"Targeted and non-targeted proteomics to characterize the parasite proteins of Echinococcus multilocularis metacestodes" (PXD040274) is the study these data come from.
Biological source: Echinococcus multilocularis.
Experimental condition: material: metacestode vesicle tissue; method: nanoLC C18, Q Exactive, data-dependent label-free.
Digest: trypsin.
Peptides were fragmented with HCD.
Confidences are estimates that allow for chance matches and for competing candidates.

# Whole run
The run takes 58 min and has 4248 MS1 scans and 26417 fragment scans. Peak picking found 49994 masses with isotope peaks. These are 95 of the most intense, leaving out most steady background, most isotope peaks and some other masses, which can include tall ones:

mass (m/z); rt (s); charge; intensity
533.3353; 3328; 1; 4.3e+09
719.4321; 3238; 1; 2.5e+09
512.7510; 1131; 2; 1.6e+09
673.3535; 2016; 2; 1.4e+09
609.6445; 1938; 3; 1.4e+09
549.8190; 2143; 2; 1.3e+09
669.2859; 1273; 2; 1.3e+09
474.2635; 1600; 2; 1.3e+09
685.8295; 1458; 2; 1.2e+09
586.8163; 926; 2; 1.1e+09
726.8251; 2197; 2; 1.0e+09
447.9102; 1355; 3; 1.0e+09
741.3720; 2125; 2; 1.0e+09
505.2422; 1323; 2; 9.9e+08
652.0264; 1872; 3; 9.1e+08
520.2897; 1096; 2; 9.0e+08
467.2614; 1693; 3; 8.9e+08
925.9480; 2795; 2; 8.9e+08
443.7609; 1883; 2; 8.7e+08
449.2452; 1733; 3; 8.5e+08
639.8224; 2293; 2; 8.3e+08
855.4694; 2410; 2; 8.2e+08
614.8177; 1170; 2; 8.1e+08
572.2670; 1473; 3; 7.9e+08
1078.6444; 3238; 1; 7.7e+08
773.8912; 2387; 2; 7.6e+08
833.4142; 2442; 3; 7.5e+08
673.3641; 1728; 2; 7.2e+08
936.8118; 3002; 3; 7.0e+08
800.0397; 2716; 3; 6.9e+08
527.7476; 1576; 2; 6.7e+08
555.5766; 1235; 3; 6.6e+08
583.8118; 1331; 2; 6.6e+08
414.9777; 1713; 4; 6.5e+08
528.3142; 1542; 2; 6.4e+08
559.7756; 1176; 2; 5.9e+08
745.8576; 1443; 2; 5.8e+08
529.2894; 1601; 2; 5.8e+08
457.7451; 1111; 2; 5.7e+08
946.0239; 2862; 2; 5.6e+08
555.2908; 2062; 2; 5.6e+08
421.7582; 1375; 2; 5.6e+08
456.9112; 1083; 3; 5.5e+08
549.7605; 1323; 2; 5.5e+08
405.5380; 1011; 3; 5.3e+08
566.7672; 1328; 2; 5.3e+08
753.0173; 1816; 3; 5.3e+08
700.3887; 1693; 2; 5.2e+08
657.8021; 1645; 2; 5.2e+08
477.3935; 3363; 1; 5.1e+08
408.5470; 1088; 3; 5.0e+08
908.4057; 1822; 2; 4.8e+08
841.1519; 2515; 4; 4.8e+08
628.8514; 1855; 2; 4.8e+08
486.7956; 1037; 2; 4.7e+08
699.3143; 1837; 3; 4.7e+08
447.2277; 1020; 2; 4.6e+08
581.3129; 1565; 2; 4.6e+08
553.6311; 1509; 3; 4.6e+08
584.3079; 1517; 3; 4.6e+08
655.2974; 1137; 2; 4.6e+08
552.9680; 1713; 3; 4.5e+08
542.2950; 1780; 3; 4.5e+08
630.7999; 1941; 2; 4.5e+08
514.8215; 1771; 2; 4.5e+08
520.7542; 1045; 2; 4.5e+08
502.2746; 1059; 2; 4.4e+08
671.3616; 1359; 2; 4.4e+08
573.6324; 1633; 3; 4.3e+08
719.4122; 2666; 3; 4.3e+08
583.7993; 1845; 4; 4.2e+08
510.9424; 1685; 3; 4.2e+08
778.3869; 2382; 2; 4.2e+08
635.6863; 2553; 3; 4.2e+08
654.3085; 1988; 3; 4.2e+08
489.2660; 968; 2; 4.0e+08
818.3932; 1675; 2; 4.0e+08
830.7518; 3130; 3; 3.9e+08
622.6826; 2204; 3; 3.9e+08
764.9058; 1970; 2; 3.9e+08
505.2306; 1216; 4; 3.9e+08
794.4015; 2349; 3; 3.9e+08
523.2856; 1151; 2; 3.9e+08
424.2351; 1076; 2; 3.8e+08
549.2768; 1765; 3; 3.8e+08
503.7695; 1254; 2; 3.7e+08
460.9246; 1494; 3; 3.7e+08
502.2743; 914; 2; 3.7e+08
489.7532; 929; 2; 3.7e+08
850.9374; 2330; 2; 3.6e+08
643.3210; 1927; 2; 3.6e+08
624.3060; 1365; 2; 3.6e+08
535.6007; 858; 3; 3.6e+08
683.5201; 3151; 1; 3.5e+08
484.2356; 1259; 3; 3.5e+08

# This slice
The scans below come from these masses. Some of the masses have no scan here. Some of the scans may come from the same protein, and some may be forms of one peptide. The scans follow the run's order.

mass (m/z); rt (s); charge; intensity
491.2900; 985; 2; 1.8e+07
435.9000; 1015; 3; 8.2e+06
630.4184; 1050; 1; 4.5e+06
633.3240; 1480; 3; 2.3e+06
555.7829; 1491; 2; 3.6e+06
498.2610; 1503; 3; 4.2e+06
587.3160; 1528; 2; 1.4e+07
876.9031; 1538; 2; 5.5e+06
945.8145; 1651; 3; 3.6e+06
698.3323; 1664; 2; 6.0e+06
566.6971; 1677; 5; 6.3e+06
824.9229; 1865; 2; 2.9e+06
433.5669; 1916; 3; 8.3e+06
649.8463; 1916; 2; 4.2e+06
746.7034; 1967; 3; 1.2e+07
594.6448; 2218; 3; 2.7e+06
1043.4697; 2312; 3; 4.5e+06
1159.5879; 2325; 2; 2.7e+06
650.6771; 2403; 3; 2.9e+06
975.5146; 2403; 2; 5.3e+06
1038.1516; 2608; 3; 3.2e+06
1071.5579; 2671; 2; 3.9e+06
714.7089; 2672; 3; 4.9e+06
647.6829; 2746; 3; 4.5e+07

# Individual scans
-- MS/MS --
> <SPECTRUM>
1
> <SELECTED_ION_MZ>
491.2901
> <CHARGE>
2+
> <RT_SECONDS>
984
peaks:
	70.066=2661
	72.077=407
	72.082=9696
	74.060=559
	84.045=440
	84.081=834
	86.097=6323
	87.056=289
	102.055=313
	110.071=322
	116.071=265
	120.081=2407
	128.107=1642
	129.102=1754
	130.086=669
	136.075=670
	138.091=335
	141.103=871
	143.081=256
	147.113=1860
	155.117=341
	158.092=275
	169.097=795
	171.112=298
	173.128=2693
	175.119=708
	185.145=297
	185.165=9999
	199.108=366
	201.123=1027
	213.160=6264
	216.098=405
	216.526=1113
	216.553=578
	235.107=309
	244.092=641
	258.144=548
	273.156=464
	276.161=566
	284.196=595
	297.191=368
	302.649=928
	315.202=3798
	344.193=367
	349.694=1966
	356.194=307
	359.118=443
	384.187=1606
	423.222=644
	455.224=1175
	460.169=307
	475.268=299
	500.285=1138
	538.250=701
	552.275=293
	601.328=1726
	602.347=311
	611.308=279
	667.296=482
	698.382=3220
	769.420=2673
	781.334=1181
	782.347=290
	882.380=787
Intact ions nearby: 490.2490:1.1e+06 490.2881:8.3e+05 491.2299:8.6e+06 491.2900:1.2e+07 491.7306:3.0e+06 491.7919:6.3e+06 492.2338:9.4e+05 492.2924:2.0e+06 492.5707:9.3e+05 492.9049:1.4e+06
Assignment: VIAPTGQPAK (99%)
Protein: Filamin (EmuJ_000716400, A0A068YBP2)
Assignments:
  147.113 y1
  315.202 y3
  500.285 y5
  601.328 y6
  698.382 y7
  349.694 y7^2
  769.420 y8
  213.160 b2
  284.196 b3
  129.102 y1-H2O
  130.086 y1-NH3
  201.123 y2-NH3
  297.191 y3-H2O
  185.165 a2
  141.103 internal AP-CO
  169.097 internal AP
  171.112 internal PT-CO
  199.108 internal PT
  384.187 internal PTGQ
  552.275 internal PTGQPA
  70.066 P immonium
  72.082 V immonium
  74.060 T immonium
  84.045 Q-NH3 immonium
  84.081 K-NH3 immonium
  86.097 L/I immonium
Likely also present: VTNEDFEK (2+), giving y3 423.222, y4 538.250, y5 667.296, y6 781.334, y7 882.380

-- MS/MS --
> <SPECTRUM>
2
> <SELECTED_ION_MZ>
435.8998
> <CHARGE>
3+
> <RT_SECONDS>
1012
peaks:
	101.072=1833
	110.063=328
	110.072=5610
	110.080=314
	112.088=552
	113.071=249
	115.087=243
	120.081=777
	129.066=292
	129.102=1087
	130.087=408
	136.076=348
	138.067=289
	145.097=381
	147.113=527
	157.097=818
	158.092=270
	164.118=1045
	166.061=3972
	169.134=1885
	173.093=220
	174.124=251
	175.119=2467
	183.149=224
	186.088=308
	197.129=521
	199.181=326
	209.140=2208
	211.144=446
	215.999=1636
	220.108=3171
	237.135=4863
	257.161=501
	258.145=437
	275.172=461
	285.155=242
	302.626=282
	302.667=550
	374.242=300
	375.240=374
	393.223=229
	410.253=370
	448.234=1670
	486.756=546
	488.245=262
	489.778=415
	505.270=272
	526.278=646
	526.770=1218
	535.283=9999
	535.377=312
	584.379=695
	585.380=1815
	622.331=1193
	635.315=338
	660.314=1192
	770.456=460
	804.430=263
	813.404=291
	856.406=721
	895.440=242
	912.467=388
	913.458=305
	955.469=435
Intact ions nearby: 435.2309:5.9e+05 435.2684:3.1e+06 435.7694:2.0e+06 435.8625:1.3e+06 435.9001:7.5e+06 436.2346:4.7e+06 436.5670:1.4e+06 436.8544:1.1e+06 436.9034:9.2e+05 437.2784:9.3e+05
Assignment: VHPVGRPDLC(cam)R (90%)
Protein: Filamin (EmuJ_000716400, A0A068YBP2)
Assignments:
  175.119 y1
  448.234 y3
  660.314 y5
  486.756 y8^2
  535.283 y9^2
  237.135 b2
  158.092 y1-NH3
  856.406 y7-NH3
  955.469 y8-NH3
  526.278 y9-H2O^2
  526.770 y9-NH3^2
  209.140 a2
  129.102 internal VG-CO
  157.097 internal VG
  169.134 internal PV-CO
  197.129 internal PV
  410.253 internal PVGR
  622.331 internal PVGRPD
  110.072 H immonium
  112.088 R-NH3 immonium

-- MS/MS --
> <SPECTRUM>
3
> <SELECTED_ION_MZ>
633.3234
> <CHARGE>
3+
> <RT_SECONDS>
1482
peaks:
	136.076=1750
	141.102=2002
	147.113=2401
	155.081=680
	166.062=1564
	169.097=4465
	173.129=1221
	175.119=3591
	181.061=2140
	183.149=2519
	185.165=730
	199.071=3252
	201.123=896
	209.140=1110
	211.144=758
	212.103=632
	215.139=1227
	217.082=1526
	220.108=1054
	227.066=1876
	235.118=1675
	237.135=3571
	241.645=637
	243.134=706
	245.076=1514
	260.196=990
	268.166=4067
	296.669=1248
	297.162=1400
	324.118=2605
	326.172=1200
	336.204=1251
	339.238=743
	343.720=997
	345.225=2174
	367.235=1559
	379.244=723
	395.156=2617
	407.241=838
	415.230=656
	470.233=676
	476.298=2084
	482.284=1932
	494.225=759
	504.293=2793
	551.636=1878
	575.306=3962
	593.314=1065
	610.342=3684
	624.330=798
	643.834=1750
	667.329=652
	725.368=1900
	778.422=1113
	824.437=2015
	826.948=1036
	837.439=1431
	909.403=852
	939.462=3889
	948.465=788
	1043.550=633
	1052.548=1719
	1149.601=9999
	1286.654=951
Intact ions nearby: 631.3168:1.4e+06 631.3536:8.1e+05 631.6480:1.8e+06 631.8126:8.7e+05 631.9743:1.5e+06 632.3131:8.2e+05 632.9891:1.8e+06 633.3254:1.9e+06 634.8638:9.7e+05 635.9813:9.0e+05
Assignment: EDPAVVHPIDVDQHAVR at M+1 (99%)
Protein: Filamin (EmuJ_000716400, A0A068YBP2)
Assignments:
  175.119 y1
  345.225 y3
  482.284 y4
  241.645 y4^2
  610.342 y5
  725.368 y6
  824.437 y7
  939.462 y8
  470.233 y8^2
  1052.548 y9
  1149.601 y10
  575.306 y10^2
  1286.654 y11
  643.834 y11^2
  778.422 y14^2
  826.948 y15^2
  551.636 y15^3
  245.076 b2
  593.314 y5-NH3
  297.162 y5-NH3^2
  227.066 b2-H2O
  324.118 b3-H2O
  395.156 b4-H2O
  494.225 b5-H2O
  217.082 a2
  141.102 internal PA-CO
  169.097 internal PA
  183.149 internal PI-CO
  209.140 internal VH-CO
  211.144 internal PI
  235.118 internal HP
  237.135 internal VH
  268.166 internal PAV
  326.172 internal PID
  336.204 internal VVH
  367.235 internal PAVV
  407.241 internal AVVH
  504.293 internal PAVVH

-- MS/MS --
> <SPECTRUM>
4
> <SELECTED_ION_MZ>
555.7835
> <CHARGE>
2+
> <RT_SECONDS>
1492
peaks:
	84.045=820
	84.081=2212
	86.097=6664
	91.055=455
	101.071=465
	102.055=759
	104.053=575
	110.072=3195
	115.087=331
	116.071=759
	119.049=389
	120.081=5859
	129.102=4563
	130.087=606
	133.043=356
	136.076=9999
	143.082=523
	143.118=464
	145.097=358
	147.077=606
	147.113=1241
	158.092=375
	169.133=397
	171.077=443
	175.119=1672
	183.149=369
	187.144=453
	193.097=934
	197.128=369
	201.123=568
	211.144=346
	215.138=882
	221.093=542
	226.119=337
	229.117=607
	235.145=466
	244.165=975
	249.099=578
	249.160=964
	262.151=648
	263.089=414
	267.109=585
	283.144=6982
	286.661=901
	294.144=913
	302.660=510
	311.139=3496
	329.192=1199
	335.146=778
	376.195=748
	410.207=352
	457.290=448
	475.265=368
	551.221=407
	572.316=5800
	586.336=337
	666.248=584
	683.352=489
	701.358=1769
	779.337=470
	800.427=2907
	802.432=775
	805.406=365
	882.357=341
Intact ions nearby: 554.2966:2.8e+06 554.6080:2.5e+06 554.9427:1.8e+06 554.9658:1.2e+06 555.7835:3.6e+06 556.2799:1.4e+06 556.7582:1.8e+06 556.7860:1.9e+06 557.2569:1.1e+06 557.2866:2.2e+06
Assignment: FYVEPVGSGR (99%)
Protein: Filamin (EmuJ_000716400, A0A068YBP2)
Assignments:
  175.119 y1
  376.195 y4
  475.265 y5
  572.316 y6
  286.661 y6^2
  701.358 y7
  800.427 y8
  311.139 b2
  410.207 b3
  158.092 y1-NH3
  683.352 y7-H2O
  283.144 a2
  169.133 internal PV-CO
  197.128 internal PV
  201.123 internal VE-CO
  229.117 internal VE
  84.045 E-H2O immonium
  102.055 E immonium
  120.081 F immonium
  136.076 Y immonium

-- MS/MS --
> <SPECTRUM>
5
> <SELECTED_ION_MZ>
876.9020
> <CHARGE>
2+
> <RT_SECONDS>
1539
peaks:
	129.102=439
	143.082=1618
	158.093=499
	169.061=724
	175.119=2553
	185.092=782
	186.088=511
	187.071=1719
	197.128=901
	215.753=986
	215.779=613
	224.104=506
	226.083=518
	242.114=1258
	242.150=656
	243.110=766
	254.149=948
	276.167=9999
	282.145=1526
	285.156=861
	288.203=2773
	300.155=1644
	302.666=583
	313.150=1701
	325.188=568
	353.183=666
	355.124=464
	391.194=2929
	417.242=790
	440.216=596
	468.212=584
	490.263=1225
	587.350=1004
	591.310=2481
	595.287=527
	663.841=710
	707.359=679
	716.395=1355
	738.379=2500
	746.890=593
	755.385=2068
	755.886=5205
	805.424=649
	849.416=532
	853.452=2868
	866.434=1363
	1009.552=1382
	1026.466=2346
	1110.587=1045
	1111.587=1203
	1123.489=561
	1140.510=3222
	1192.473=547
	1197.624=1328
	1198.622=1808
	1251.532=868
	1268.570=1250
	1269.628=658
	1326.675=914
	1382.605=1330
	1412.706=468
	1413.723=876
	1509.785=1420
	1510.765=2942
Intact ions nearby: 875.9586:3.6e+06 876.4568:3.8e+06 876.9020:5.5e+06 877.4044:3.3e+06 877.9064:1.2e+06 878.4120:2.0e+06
Assignment: EGLANQNC(cam)QFTVDTR (99%)
Protein: Filamin (EmuJ_000716400, A0A068YBP2)
Assignments:
  175.119 y1
  276.167 y2
  391.194 y3
  490.263 y4
  591.310 y5
  738.379 y6
  866.434 y7
  1026.466 y8
  1140.510 y9
  1268.570 y10
  1382.605 y11
  187.071 b2
  300.155 b3
  158.093 y1-NH3
  849.416 y7-NH3
  1123.489 y9-NH3
  1251.532 y10-NH3
  169.061 b2-H2O
  282.145 b3-H2O
  353.183 b4-H2O
  468.212 b5-NH3
  595.287 b6-H2O
  186.088 internal AN
  243.110 internal NQ
Likely also present: AAVPSGASTGVHEAVELR (2+), giving b2 143.082, b3 242.150, y2 288.203, y3 417.242, y5 587.350, y6 716.395, y7 853.452, y10 1110.587, y11 1197.624, y14 1412.706

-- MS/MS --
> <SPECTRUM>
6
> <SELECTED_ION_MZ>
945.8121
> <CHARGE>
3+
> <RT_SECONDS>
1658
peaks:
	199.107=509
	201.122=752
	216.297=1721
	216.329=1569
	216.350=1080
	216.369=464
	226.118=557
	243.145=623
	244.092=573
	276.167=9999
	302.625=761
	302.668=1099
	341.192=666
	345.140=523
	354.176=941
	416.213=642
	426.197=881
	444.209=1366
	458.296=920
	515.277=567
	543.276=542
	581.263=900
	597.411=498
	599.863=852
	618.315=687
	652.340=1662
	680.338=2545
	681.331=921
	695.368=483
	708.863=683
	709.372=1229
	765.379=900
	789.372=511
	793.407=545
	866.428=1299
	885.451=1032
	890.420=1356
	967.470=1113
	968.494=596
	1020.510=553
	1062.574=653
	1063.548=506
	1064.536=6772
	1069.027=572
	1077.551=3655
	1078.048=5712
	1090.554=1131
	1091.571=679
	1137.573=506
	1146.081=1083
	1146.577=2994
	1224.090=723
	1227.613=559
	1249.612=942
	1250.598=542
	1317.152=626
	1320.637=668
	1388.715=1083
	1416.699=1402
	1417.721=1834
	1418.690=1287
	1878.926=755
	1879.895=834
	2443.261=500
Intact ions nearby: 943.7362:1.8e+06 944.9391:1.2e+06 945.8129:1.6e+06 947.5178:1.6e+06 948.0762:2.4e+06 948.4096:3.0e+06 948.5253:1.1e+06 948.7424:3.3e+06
Assignment: VTGEGVHPSRPEGLPAGQPTTFQVDTR at M+2 (99%)
Protein: Filamin (EmuJ_000716400, A0A068YBP2)
Assignments:
  276.167 y2
  618.315 y5
  765.379 y6
  866.428 y7
  967.470 y8
  1064.536 y9
  1249.612 y11
  1320.637 y12
  1417.721 y13
  1077.551 y20^2
  1146.081 y21^2
  1317.152 y25^2
  201.122 b2
  444.209 b5
  543.276 b6
  680.338 b7
  1020.510 b10
  1416.699 b14
  708.863 b14^2
  885.451 b18^2
  2443.261 b24
  1069.027 y20-NH3^2
  1137.573 y21-NH3^2
  426.197 b5-H2O
  416.213 a5
  515.277 a6
  652.340 a7
  1388.715 a14
  199.107 internal PT
  226.118 internal QP
  244.092 internal GEG
  341.192 internal PSR
  345.140 internal TGEG
  354.176 internal PAGQ
  1078.048 y20^2+i
  1146.577 y21^2+i

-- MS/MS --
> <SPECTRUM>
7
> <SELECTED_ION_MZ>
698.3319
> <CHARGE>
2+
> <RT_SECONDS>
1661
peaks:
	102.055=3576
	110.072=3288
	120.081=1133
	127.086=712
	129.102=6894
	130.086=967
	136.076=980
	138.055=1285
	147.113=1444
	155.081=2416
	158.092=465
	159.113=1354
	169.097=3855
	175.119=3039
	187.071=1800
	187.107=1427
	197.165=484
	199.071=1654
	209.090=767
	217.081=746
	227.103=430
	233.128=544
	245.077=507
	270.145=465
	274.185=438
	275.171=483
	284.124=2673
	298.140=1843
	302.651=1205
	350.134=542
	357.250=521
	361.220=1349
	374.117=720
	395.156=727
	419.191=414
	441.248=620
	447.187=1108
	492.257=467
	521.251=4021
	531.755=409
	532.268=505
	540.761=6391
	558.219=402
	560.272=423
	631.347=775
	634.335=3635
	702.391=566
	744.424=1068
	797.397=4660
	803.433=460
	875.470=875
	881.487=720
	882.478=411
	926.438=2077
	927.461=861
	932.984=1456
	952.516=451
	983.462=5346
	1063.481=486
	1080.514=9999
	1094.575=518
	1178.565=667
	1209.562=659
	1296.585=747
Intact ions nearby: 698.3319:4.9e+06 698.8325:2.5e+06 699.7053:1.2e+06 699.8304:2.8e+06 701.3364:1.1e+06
Assignment: VSEPGEYLC(cam)SVR (99%)
Protein: Filamin (EmuJ_000716400, A0A068YBP2)
Assignments:
  175.119 y1
  274.185 y2
  361.220 y3
  521.251 y4
  634.335 y5
  797.397 y6
  926.438 y7
  983.462 y8
  1080.514 y9
  540.761 y9^2
  1209.562 y10
  1296.585 y11
  187.107 b2
  158.092 y1-NH3
  1063.481 y9-NH3
  531.755 y9-H2O^2
  169.097 b2-H2O
  298.140 b3-H2O
  159.113 a2
  127.086 internal PG-CO
  155.081 internal PG
  187.071 internal GE
  199.071 internal SE-H2O
  217.081 internal SE
  227.103 internal EP
  284.124 internal EPG
  350.134 internal GEY
  447.187 internal PGEY
  560.272 internal PGEYL
  102.055 E immonium
  136.076 Y immonium

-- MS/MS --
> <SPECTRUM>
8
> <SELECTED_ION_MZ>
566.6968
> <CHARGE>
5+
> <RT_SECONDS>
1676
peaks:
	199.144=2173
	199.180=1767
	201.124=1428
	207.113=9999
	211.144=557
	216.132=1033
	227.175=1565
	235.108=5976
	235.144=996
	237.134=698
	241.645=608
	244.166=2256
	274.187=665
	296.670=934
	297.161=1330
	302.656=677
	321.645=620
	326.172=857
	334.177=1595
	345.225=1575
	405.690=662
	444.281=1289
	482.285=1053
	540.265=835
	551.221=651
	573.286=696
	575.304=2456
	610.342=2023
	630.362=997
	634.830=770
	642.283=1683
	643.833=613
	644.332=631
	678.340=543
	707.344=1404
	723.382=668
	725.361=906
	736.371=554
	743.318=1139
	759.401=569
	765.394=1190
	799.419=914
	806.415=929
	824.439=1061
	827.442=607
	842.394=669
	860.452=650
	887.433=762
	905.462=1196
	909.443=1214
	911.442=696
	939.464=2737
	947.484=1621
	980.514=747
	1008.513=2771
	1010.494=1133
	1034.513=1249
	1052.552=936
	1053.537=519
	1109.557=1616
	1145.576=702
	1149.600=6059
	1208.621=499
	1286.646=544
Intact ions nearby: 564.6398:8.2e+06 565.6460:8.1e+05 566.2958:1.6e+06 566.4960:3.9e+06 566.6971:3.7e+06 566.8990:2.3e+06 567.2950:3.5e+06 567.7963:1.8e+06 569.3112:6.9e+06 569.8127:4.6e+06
Assignment: AYVVTPSGREDPAVVHPIDVDQHAVR at M+2 (99%)
Protein: Filamin (EmuJ_000716400, A0A068YBP2)
Assignments:
  274.187 y2
  345.225 y3
  482.285 y4
  241.645 y4^2
  610.342 y5
  824.439 y7
  939.464 y8
  1052.552 y9
  1149.600 y10
  575.304 y10^2
  643.833 y11^2
  765.394 y21^3
  235.108 b2
  334.177 b3
  1109.557 b21^2
  297.161 y5-NH3^2
  634.830 y11-H2O^2
  207.113 a2
  199.144 internal VV
  201.124 internal VT
  211.144 internal PI
  237.134 internal VH
  326.172 internal PID
  540.265 internal PIDVD
  642.283 internal PSGRED
  644.332 y11^2+i

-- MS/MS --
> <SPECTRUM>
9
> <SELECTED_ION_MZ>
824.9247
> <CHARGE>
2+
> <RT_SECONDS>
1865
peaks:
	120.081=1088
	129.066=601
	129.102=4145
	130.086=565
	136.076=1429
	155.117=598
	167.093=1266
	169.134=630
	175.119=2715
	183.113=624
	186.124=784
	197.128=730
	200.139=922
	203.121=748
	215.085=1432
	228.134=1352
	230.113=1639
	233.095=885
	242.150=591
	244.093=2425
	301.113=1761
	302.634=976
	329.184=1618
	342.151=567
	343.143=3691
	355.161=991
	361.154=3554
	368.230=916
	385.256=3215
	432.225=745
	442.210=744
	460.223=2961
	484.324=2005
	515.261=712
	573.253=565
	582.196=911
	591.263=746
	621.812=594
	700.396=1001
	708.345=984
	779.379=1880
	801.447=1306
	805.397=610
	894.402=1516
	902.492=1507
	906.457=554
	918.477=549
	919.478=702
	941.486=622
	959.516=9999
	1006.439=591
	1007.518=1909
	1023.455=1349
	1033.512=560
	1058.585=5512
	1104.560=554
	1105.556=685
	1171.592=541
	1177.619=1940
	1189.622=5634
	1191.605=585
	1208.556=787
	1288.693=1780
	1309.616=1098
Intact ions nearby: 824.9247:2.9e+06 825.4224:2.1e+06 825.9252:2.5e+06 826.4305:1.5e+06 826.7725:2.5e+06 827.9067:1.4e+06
Assignment: MTQVMVGTTSEVPLR (99%)
Protein: Filamin (EmuJ_000716400, A0A068YBP2)
Assignments:
  175.119 y1
  385.256 y3
  484.324 y4
  700.396 y6
  801.447 y7
  902.492 y8
  959.516 y9
  1058.585 y10
  1189.622 y11
  1288.693 y12
  233.095 b2
  361.154 b3
  460.223 b4
  591.263 b5
  368.230 y3-NH3
  215.085 b2-H2O
  343.143 b3-H2O
  442.210 b4-H2O
  573.253 b5-H2O
  432.225 a4
  169.134 internal VP-CO
  197.128 internal VP
  200.139 internal QV-CO
  228.134 internal QV
  230.113 internal TQ
  329.184 internal TQV

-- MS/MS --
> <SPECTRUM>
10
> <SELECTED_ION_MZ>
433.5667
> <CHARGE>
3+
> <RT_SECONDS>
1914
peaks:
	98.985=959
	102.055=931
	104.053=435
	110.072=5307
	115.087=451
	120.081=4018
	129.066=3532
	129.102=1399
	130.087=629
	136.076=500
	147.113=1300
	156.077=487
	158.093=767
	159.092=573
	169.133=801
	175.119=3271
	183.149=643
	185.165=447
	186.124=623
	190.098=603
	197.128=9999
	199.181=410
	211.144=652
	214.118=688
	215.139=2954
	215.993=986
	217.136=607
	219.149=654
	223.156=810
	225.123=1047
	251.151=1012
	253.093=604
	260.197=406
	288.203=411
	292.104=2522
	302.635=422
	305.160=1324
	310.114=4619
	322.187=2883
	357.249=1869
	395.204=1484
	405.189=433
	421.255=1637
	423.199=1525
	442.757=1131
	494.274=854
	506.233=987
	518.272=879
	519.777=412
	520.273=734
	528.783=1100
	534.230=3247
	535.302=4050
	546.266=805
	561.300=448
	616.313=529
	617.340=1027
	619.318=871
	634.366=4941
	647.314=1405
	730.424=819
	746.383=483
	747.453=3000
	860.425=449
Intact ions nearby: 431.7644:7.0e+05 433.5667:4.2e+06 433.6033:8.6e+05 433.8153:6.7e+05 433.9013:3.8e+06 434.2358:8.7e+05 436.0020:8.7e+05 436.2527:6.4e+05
Assignment: EIGDHLVNVFR (99%)
Protein: Filamin (EmuJ_000716400, A0A068YBP2)
Assignments:
  175.119 y1
  322.187 y2
  421.255 y3
  535.302 y4
  634.366 y5
  747.453 y6
  442.757 y7^2
  528.783 y9^2
  158.093 y1-NH3
  305.160 y2-NH3
  518.272 y4-NH3
  617.340 y5-NH3
  730.424 y6-NH3
  519.777 y9-H2O^2
  520.273 y9-NH3^2
  225.123 b2-H2O
  534.230 b5-H2O
  647.314 b6-H2O
  746.383 b7-H2O
  860.425 b8-H2O
  102.055 a1
  215.139 a2
  186.124 internal VN-CO
  214.118 internal VN
  223.156 internal HL-CO
  251.151 internal HL
  253.093 internal DH
  310.114 internal GDH
  423.199 internal IGDH
  110.072 H immonium
  120.081 F immonium

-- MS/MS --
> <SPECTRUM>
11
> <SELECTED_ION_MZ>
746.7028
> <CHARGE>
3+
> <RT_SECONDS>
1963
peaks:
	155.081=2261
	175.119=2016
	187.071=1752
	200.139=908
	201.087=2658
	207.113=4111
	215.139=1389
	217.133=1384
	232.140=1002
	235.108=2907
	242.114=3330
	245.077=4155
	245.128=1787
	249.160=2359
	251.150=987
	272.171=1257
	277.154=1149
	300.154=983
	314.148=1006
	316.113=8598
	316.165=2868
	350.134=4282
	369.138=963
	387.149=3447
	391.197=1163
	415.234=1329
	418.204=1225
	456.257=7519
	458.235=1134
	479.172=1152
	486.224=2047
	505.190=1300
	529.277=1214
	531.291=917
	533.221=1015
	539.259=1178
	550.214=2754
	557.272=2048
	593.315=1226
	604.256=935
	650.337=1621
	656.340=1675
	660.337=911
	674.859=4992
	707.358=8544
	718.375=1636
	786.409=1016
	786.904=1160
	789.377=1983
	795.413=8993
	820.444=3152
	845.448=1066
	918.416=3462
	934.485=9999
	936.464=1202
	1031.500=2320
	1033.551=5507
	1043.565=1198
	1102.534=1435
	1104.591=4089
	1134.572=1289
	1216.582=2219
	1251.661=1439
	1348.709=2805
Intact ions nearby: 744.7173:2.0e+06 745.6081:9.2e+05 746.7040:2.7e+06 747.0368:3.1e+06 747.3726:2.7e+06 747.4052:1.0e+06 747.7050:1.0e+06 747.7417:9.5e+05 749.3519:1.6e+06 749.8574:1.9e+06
Assignment: YADEAVPGSPFAVNIGGHPSPR (99%)
Protein: Filamin (EmuJ_000716400, A0A068YBP2)
Assignments:
  175.119 y1
  272.171 y2
  456.257 y4
  593.315 y5
  650.337 y6
  707.358 y7
  820.444 y8
  934.485 y9
  1033.551 y10
  1104.591 y11
  1251.661 y12
  1348.709 y13
  674.859 y13^2
  718.375 y14^2
  795.413 y16^2
  235.108 b2
  350.134 b3
  479.172 b4
  550.214 b5
  786.409 y16-H2O^2
  786.904 y16-NH3^2
  207.113 a2
  155.081 internal PG
  187.071 internal AD
  201.087 internal EA
  217.133 internal PF-CO
  242.114 internal PGS
  245.077 internal DE
  245.128 internal PF
  300.154 internal EAV
  316.113 internal ADE
  316.165 internal PFA
  387.149 internal ADEA
  415.234 internal PFAV
  529.277 internal PFAVN
  557.272 internal PGSPFA

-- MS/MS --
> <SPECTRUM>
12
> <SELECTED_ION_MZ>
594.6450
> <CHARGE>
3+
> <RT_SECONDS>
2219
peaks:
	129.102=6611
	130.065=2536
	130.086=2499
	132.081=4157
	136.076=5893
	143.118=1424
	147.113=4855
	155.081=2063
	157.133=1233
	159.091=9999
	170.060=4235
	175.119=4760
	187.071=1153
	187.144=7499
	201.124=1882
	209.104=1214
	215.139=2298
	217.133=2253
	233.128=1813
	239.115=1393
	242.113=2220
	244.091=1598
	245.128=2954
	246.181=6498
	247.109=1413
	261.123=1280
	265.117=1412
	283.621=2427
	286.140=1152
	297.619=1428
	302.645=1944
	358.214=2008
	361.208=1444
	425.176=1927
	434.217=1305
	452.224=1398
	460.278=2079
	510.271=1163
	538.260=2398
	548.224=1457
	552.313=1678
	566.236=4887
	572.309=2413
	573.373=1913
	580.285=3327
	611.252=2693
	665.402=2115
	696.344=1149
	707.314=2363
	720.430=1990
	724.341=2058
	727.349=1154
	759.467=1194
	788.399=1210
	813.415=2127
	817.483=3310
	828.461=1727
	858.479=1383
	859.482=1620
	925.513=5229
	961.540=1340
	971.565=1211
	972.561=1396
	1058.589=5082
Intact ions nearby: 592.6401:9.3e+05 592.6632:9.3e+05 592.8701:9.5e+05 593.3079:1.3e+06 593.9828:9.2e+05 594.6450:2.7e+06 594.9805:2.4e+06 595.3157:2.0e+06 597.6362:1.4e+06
Assignment: WGETHIPGSPFIVDVK (99%)
Protein: Filamin (EmuJ_000716400, A0A068YBP2)
Assignments:
  147.113 y1
  246.181 y2
  361.208 y3
  460.278 y4
  720.430 y6
  817.483 y7
  961.540 y9
  1058.589 y10
  611.252 b5
  724.341 b6
  129.102 y1-H2O
  130.086 y1-NH3
  696.344 a6
  242.113 internal PGS
  358.214 internal PFI
  425.176 internal GETH
  572.309 internal PFIVD
  159.091 W immonium

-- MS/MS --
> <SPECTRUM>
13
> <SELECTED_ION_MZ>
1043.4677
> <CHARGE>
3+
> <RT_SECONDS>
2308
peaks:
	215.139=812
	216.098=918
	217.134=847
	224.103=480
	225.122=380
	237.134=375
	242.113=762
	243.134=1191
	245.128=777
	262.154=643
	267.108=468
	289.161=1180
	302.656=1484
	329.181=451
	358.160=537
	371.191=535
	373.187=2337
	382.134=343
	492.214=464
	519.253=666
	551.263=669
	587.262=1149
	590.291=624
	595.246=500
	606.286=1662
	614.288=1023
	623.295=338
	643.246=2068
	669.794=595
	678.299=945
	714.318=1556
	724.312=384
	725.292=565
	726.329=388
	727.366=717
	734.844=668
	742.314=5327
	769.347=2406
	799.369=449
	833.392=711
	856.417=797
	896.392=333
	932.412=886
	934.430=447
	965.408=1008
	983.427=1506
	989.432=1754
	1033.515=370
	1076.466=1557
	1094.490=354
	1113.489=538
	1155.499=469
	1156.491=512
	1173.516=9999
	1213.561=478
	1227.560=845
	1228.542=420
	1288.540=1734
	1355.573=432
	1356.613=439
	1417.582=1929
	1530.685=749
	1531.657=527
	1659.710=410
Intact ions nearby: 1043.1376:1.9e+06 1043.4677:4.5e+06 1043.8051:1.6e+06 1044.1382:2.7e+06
Assignment: FNDEHVPGSPFQLEIEDPSGYYSTENR at M+1 (99%)
Protein: Filamin (EmuJ_000716400, A0A068YBP2)
Assignments:
  289.161 y2
  519.253 y4
  606.286 y5
  769.347 y6
  932.412 y7
  989.432 y8
  1076.466 y9
  1173.516 y10
  587.262 y10^2
  1288.540 y11
  1417.582 y12
  1530.685 y13
  1659.710 y14
  643.246 b5
  742.314 b6
  896.392 b8
  983.427 b9
  492.214 b9^2
  678.299 b12^2
  734.844 b13^2
  799.369 b14^2
  1155.499 y10-H2O
  1156.491 y10-NH3
  724.312 b6-H2O
  725.292 b6-NH3
  965.408 b9-H2O
  669.794 b12-NH3^2
  726.329 b13-NH3^2
  714.318 a6
  215.139 internal LE-CO
  217.134 internal PF-CO
  224.103 internal PGS-H2O
  225.122 internal LE-H2O
  237.134 internal HV
  242.113 internal PGS
  243.134 internal LE
  245.128 internal PF
  267.108 internal EH
  358.160 internal IED
  371.191 internal QLE
  373.187 internal PFQ
  382.134 internal DEH

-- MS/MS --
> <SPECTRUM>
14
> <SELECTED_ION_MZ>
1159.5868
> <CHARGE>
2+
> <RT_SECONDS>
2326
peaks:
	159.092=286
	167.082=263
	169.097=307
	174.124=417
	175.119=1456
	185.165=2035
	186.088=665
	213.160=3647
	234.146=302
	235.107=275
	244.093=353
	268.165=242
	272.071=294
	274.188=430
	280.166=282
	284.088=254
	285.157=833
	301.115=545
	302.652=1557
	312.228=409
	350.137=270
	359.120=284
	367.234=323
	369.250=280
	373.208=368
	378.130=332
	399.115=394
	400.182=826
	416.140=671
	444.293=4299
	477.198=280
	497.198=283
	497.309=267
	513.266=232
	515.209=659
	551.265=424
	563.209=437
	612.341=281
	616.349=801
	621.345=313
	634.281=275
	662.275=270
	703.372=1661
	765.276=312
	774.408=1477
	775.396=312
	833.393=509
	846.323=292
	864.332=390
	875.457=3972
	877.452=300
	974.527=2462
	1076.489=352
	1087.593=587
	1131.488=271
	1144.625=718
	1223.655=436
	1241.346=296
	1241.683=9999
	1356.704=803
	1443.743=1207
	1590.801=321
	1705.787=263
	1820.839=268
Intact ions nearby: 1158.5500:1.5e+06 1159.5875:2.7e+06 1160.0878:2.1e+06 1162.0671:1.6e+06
Assignment: VLVGQDDFSDPGLVTASGDGLVR at M+1 (99%)
Protein: Filamin (EmuJ_000716400, A0A068YBP2)
Assignments:
  175.119 y1
  274.188 y2
  444.293 y4
  703.372 y7
  774.408 y8
  875.457 y9
  974.527 y10
  1144.625 y12
  1241.683 y13
  621.345 y13^2
  1356.704 y14
  1443.743 y15
  1590.801 y16
  213.160 b2
  312.228 b3
  369.250 b4
  497.309 b5
  612.341 b6
  1076.489 b10
  185.165 a2
  186.088 internal GQ
  235.107 internal FS
  244.093 internal QD
  268.165 internal PGL
  285.157 internal VGQ
  301.115 internal GQD
  350.137 internal DFS
  359.120 internal QDD
  367.234 internal PGLV
  378.130 internal DDF
  400.182 internal VGQD
  416.140 internal GQDD

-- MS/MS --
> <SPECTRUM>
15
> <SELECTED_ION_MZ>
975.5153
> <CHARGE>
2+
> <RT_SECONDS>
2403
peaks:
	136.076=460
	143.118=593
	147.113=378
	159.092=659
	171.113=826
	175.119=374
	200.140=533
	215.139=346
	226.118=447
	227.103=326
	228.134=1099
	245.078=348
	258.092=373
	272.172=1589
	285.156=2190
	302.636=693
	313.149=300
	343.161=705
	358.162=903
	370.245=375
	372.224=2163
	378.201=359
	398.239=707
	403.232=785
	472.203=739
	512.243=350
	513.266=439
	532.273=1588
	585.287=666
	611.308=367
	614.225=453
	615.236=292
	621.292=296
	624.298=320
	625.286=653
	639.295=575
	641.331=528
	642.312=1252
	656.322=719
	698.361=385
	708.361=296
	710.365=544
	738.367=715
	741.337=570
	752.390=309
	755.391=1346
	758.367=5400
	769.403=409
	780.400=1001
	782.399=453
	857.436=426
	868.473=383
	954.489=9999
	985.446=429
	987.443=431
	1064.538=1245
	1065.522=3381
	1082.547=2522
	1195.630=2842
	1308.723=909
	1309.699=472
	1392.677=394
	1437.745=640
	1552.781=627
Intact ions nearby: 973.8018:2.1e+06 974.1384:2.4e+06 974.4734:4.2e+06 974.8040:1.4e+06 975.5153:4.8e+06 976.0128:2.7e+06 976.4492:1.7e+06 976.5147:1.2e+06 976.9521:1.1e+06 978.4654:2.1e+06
Assignment: AVNLDELIQPVPEERVE (99%)
Protein: Filamin (EmuJ_000716400, A0A068YBP2)
Assignments:
  403.232 y3
  532.273 y4
  758.367 y6
  857.436 y7
  954.489 y8
  1082.547 y9
  1195.630 y10
  1308.723 y11
  1437.745 y12
  1552.781 y13
  171.113 b2
  285.156 b3
  398.239 b4
  513.266 b5
  642.312 b6
  755.391 b7
  868.473 b8
  741.337 y6-NH3
  1064.538 y9-H2O
  1065.522 y9-NH3
  624.298 b6-H2O
  625.286 b6-NH3
  738.367 b7-NH3
  143.118 a2
  370.245 a4
  200.140 internal NL-CO
  226.118 internal QP
  227.103 internal PE
  228.134 internal NL
  245.078 internal DE
  343.161 internal NLD
  358.162 internal LDE
  472.203 internal NLDE
  512.243 internal PEER

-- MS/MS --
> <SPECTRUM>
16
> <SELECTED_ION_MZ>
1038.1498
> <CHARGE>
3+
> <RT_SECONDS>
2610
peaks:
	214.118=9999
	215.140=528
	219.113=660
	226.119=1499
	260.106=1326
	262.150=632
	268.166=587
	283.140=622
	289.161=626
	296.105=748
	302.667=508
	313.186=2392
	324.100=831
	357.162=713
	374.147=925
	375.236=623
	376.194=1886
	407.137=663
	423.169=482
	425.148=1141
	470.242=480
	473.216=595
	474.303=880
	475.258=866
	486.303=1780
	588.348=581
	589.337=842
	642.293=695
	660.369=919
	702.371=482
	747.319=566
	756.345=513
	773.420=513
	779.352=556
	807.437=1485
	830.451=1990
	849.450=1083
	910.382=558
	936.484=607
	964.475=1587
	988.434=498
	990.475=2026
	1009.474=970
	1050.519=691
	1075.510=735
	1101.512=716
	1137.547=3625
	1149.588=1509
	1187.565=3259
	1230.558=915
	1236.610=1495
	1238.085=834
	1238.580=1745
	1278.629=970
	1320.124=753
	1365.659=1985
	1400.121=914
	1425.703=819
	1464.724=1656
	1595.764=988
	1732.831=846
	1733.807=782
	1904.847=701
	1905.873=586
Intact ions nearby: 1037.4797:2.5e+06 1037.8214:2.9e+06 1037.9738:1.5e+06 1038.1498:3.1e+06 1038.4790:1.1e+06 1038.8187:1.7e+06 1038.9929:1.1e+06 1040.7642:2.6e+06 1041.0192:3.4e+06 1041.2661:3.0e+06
Assignment: VNVC(cam)YTPQMLGDHMVEVFC(cam)GGQIVSGGR at M+2 (98%)
Protein: Filamin (EmuJ_000716400, A0A068YBP2)
Assignments:
  289.161 y3
  376.194 y4
  475.258 y5
  588.348 y6
  773.420 y8
  830.451 y9
  990.475 y10
  1137.547 y11
  1236.610 y12
  1365.659 y13
  1464.724 y14
  1595.764 y15
  1732.831 y16
  1904.847 y18
  1009.474 y19^2
  1187.565 y22^2
  1238.085 y23^2
  214.118 b2
  313.186 b3
  473.216 b4
  226.119 internal PQ
  260.106 internal VC(cam)
  296.105 internal C(cam)Y-CO
  324.100 internal C(cam)Y
  374.147 internal NVC(cam)
  407.137 internal C(cam)YT-H2O
  423.169 internal VC(cam)Y
  425.148 internal C(cam)YT
  470.242 internal PQML
  642.293 internal PQMLGD
  1238.580 y23^2+i

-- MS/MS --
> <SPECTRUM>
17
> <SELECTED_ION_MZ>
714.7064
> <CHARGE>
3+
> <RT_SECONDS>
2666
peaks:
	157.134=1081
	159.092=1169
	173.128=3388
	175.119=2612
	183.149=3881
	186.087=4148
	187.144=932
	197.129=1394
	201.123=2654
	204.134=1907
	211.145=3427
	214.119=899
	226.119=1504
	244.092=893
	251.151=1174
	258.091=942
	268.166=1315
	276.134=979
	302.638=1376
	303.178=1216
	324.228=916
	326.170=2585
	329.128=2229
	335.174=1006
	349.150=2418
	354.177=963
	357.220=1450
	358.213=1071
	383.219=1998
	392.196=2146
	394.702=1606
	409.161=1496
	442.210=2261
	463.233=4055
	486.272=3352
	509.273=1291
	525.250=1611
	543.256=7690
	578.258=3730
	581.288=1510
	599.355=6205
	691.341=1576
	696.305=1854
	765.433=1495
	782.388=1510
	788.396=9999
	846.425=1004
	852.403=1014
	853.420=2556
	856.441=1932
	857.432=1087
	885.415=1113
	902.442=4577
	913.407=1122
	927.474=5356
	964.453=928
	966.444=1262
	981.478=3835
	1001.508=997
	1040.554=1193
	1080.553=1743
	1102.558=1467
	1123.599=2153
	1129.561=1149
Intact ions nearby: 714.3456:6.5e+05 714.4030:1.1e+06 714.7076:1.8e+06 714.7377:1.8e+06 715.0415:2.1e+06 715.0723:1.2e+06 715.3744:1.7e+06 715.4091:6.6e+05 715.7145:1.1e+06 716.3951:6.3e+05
Assignment: IPIFQPC(cam)AITVNPLDAGMGK (99%)
Protein: Filamin (EmuJ_000716400, A0A068YBP2)
Assignments:
  204.134 y2
  335.174 y3
  392.196 y4
  463.233 y5
  578.258 y6
  691.341 y7
  788.396 y8
  394.702 y8^2
  902.442 y9
  1001.508 y10
  1102.558 y11
  211.145 b2
  324.228 b3
  599.355 b5
  856.441 b7
  927.474 b8
  1040.554 b9
  885.415 y9-NH3
  1123.599 b10-H2O
  183.149 a2
  173.128 internal TV-CO
  201.123 internal TV
  214.119 internal VN
  226.119 internal QP
  244.092 internal DAG
  258.091 internal PC(cam)
  276.134 internal FQ
  326.170 internal PLD
  329.128 internal PC(cam)A
  358.213 internal PIF
  442.210 internal PC(cam)AI
  486.272 internal PIFQ
  543.256 internal PC(cam)AIT
Likely also present: ANYVQAFESMLR (2+), giving y1 175.119, b2 186.087, b3 349.150, y6 782.388, y7 853.420, y8 981.478, y9 1080.553

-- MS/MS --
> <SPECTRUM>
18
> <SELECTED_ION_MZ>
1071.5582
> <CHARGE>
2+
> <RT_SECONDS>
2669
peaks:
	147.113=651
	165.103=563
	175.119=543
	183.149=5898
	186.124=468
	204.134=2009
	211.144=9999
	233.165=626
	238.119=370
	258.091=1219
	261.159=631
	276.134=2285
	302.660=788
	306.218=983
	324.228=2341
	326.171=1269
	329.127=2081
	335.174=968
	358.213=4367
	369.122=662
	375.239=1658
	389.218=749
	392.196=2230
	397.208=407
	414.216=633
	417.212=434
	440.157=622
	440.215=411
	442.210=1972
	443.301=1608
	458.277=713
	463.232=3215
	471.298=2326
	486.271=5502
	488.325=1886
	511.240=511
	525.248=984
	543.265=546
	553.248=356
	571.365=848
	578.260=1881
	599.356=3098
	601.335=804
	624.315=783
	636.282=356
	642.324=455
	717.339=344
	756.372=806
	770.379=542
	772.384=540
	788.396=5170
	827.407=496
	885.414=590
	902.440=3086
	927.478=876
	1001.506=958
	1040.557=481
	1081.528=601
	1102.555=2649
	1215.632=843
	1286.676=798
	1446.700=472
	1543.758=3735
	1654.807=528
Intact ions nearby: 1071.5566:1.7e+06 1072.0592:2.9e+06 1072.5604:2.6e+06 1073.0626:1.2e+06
The same neutral mass as scan 17, in a different charge state and at about the same time. Shared peaks include that scan's y3, y4, y5, y6, y8, y9, y10 and y11.
Assignment: IPIFQPC(cam)AITVNPLDAGMGK (99%)
Protein: Filamin (EmuJ_000716400, A0A068YBP2)
Assignments:
  147.113 y1
  204.134 y2
  335.174 y3
  392.196 y4
  463.232 y5
  578.260 y6
  788.396 y8
  902.440 y9
  1001.506 y10
  1102.555 y11
  1215.632 y12
  1286.676 y13
  1446.700 y14
  1543.758 y15
  772.384 y15^2
  211.144 b2
  324.228 b3
  471.298 b4
  599.356 b5
  927.478 b8
  1040.557 b9
  186.124 y2-H2O
  770.379 y8-H2O
  885.414 y9-NH3
  543.265 y11-NH3^2
  827.407 y16-H2O^2
  306.218 b3-H2O
  183.149 a2
  443.301 a4
  233.165 internal IF-CO
  258.091 internal PC(cam)
  261.159 internal IF
  276.134 internal FQ
  326.171 internal PLD
  329.127 internal PC(cam)A
  358.213 internal PIF
  389.218 internal IFQ
  397.208 internal PLDA
  440.215 internal NPLD
  442.210 internal PC(cam)AI
  486.271 internal PIFQ
  642.324 internal PC(cam)AITV

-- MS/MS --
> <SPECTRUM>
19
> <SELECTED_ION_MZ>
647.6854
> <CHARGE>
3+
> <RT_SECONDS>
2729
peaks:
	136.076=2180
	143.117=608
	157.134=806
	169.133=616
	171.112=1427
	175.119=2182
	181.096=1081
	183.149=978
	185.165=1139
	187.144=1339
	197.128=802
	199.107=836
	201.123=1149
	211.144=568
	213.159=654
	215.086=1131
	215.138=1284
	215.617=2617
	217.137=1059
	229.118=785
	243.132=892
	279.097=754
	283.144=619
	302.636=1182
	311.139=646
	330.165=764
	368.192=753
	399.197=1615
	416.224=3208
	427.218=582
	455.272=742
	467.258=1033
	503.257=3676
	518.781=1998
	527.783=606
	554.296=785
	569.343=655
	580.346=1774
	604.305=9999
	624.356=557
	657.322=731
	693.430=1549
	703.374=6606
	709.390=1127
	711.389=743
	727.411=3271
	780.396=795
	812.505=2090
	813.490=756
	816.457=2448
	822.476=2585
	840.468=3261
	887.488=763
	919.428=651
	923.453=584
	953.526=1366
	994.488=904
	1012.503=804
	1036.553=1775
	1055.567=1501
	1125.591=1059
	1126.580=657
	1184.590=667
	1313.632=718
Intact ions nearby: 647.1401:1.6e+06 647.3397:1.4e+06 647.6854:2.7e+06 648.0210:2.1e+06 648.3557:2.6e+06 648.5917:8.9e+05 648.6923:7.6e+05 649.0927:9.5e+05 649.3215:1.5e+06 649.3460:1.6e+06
Assignment: IPGVNVLEMTAIVTSPSGR (99%)
Protein: Filamin (EmuJ_000716400, A0A068YBP2)
Assignments:
  175.119 y1
  416.224 y4
  503.257 y5
  604.305 y6
  703.374 y7
  816.457 y8
  887.488 y9
  211.144 b2
  580.346 b6
  693.430 b7
  822.476 b8
  1125.591 b11
  399.197 y4-NH3
  1036.553 b10-H2O
  183.149 a2
  185.165 internal VL-CO
  201.123 internal VT
  213.159 internal VL
  215.138 internal LE-CO
  243.132 internal LE
  368.192 internal PGVN
  467.258 internal PGVNV

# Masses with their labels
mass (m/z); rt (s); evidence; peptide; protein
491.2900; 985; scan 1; VIAPTGQPAK; Filamin (A0A068YBP2)
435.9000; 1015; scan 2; VHPVGRPDLC(cam)R; Filamin (A0A068YBP2)
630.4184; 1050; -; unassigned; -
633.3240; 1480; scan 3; EDPAVVHPIDVDQHAVR at M+1; Filamin (A0A068YBP2)
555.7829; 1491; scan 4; FYVEPVGSGR; Filamin (A0A068YBP2)
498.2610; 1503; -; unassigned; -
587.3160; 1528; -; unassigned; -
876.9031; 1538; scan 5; EGLANQNC(cam)QFTVDTR; Filamin (A0A068YBP2)
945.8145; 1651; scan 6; VTGEGVHPSRPEGLPAGQPTTFQVDTR at M+2; Filamin (A0A068YBP2)
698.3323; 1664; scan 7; VSEPGEYLC(cam)SVR; Filamin (A0A068YBP2)
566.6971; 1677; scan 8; AYVVTPSGREDPAVVHPIDVDQHAVR at M+2; Filamin (A0A068YBP2)
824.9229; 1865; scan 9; MTQVMVGTTSEVPLR; Filamin (A0A068YBP2)
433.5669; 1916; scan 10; EIGDHLVNVFR; Filamin (A0A068YBP2)
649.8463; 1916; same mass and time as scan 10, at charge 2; EIGDHLVNVFR; Filamin (A0A068YBP2)
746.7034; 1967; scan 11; YADEAVPGSPFAVNIGGHPSPR; Filamin (A0A068YBP2)
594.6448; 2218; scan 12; WGETHIPGSPFIVDVK; Filamin (A0A068YBP2)
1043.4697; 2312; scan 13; FNDEHVPGSPFQLEIEDPSGYYSTENR at M+1; Filamin (A0A068YBP2)
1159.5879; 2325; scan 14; VLVGQDDFSDPGLVTASGDGLVR at M+1; Filamin (A0A068YBP2)
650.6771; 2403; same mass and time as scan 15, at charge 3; AVNLDELIQPVPEERVE; Filamin (A0A068YBP2)
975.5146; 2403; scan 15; AVNLDELIQPVPEERVE; Filamin (A0A068YBP2)
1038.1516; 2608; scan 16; VNVC(cam)YTPQMLGDHMVEVFC(cam)GGQIVSGGR at M+2; Filamin (A0A068YBP2)
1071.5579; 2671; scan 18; IPIFQPC(cam)AITVNPLDAGMGK; Filamin (A0A068YBP2)
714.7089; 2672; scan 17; IPIFQPC(cam)AITVNPLDAGMGK; Filamin (A0A068YBP2)
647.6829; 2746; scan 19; IPGVNVLEMTAIVTSPSGR; Filamin (A0A068YBP2)

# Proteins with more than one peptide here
- Scans 1, 2, 3, 4, 5, 6, 7, 8, 9, 10, 11, 12, 13, 14, 15, 16, 17, 18 and 19: 18 peptides of Filamin (EmuJ_000716400, A0A068YBP2). These scans cover residues 1490-1516, 1579-1589, 1598-1617, 1622-1631, 1642-1669, 1674-1690, 1784-1793, 1885-1899, 1940-1950, 1984-1998, 2045-2066, 2093-2111, 2226-2264, 2297-2322, 2349-2371 and 2556-2571 of its 2571 residues.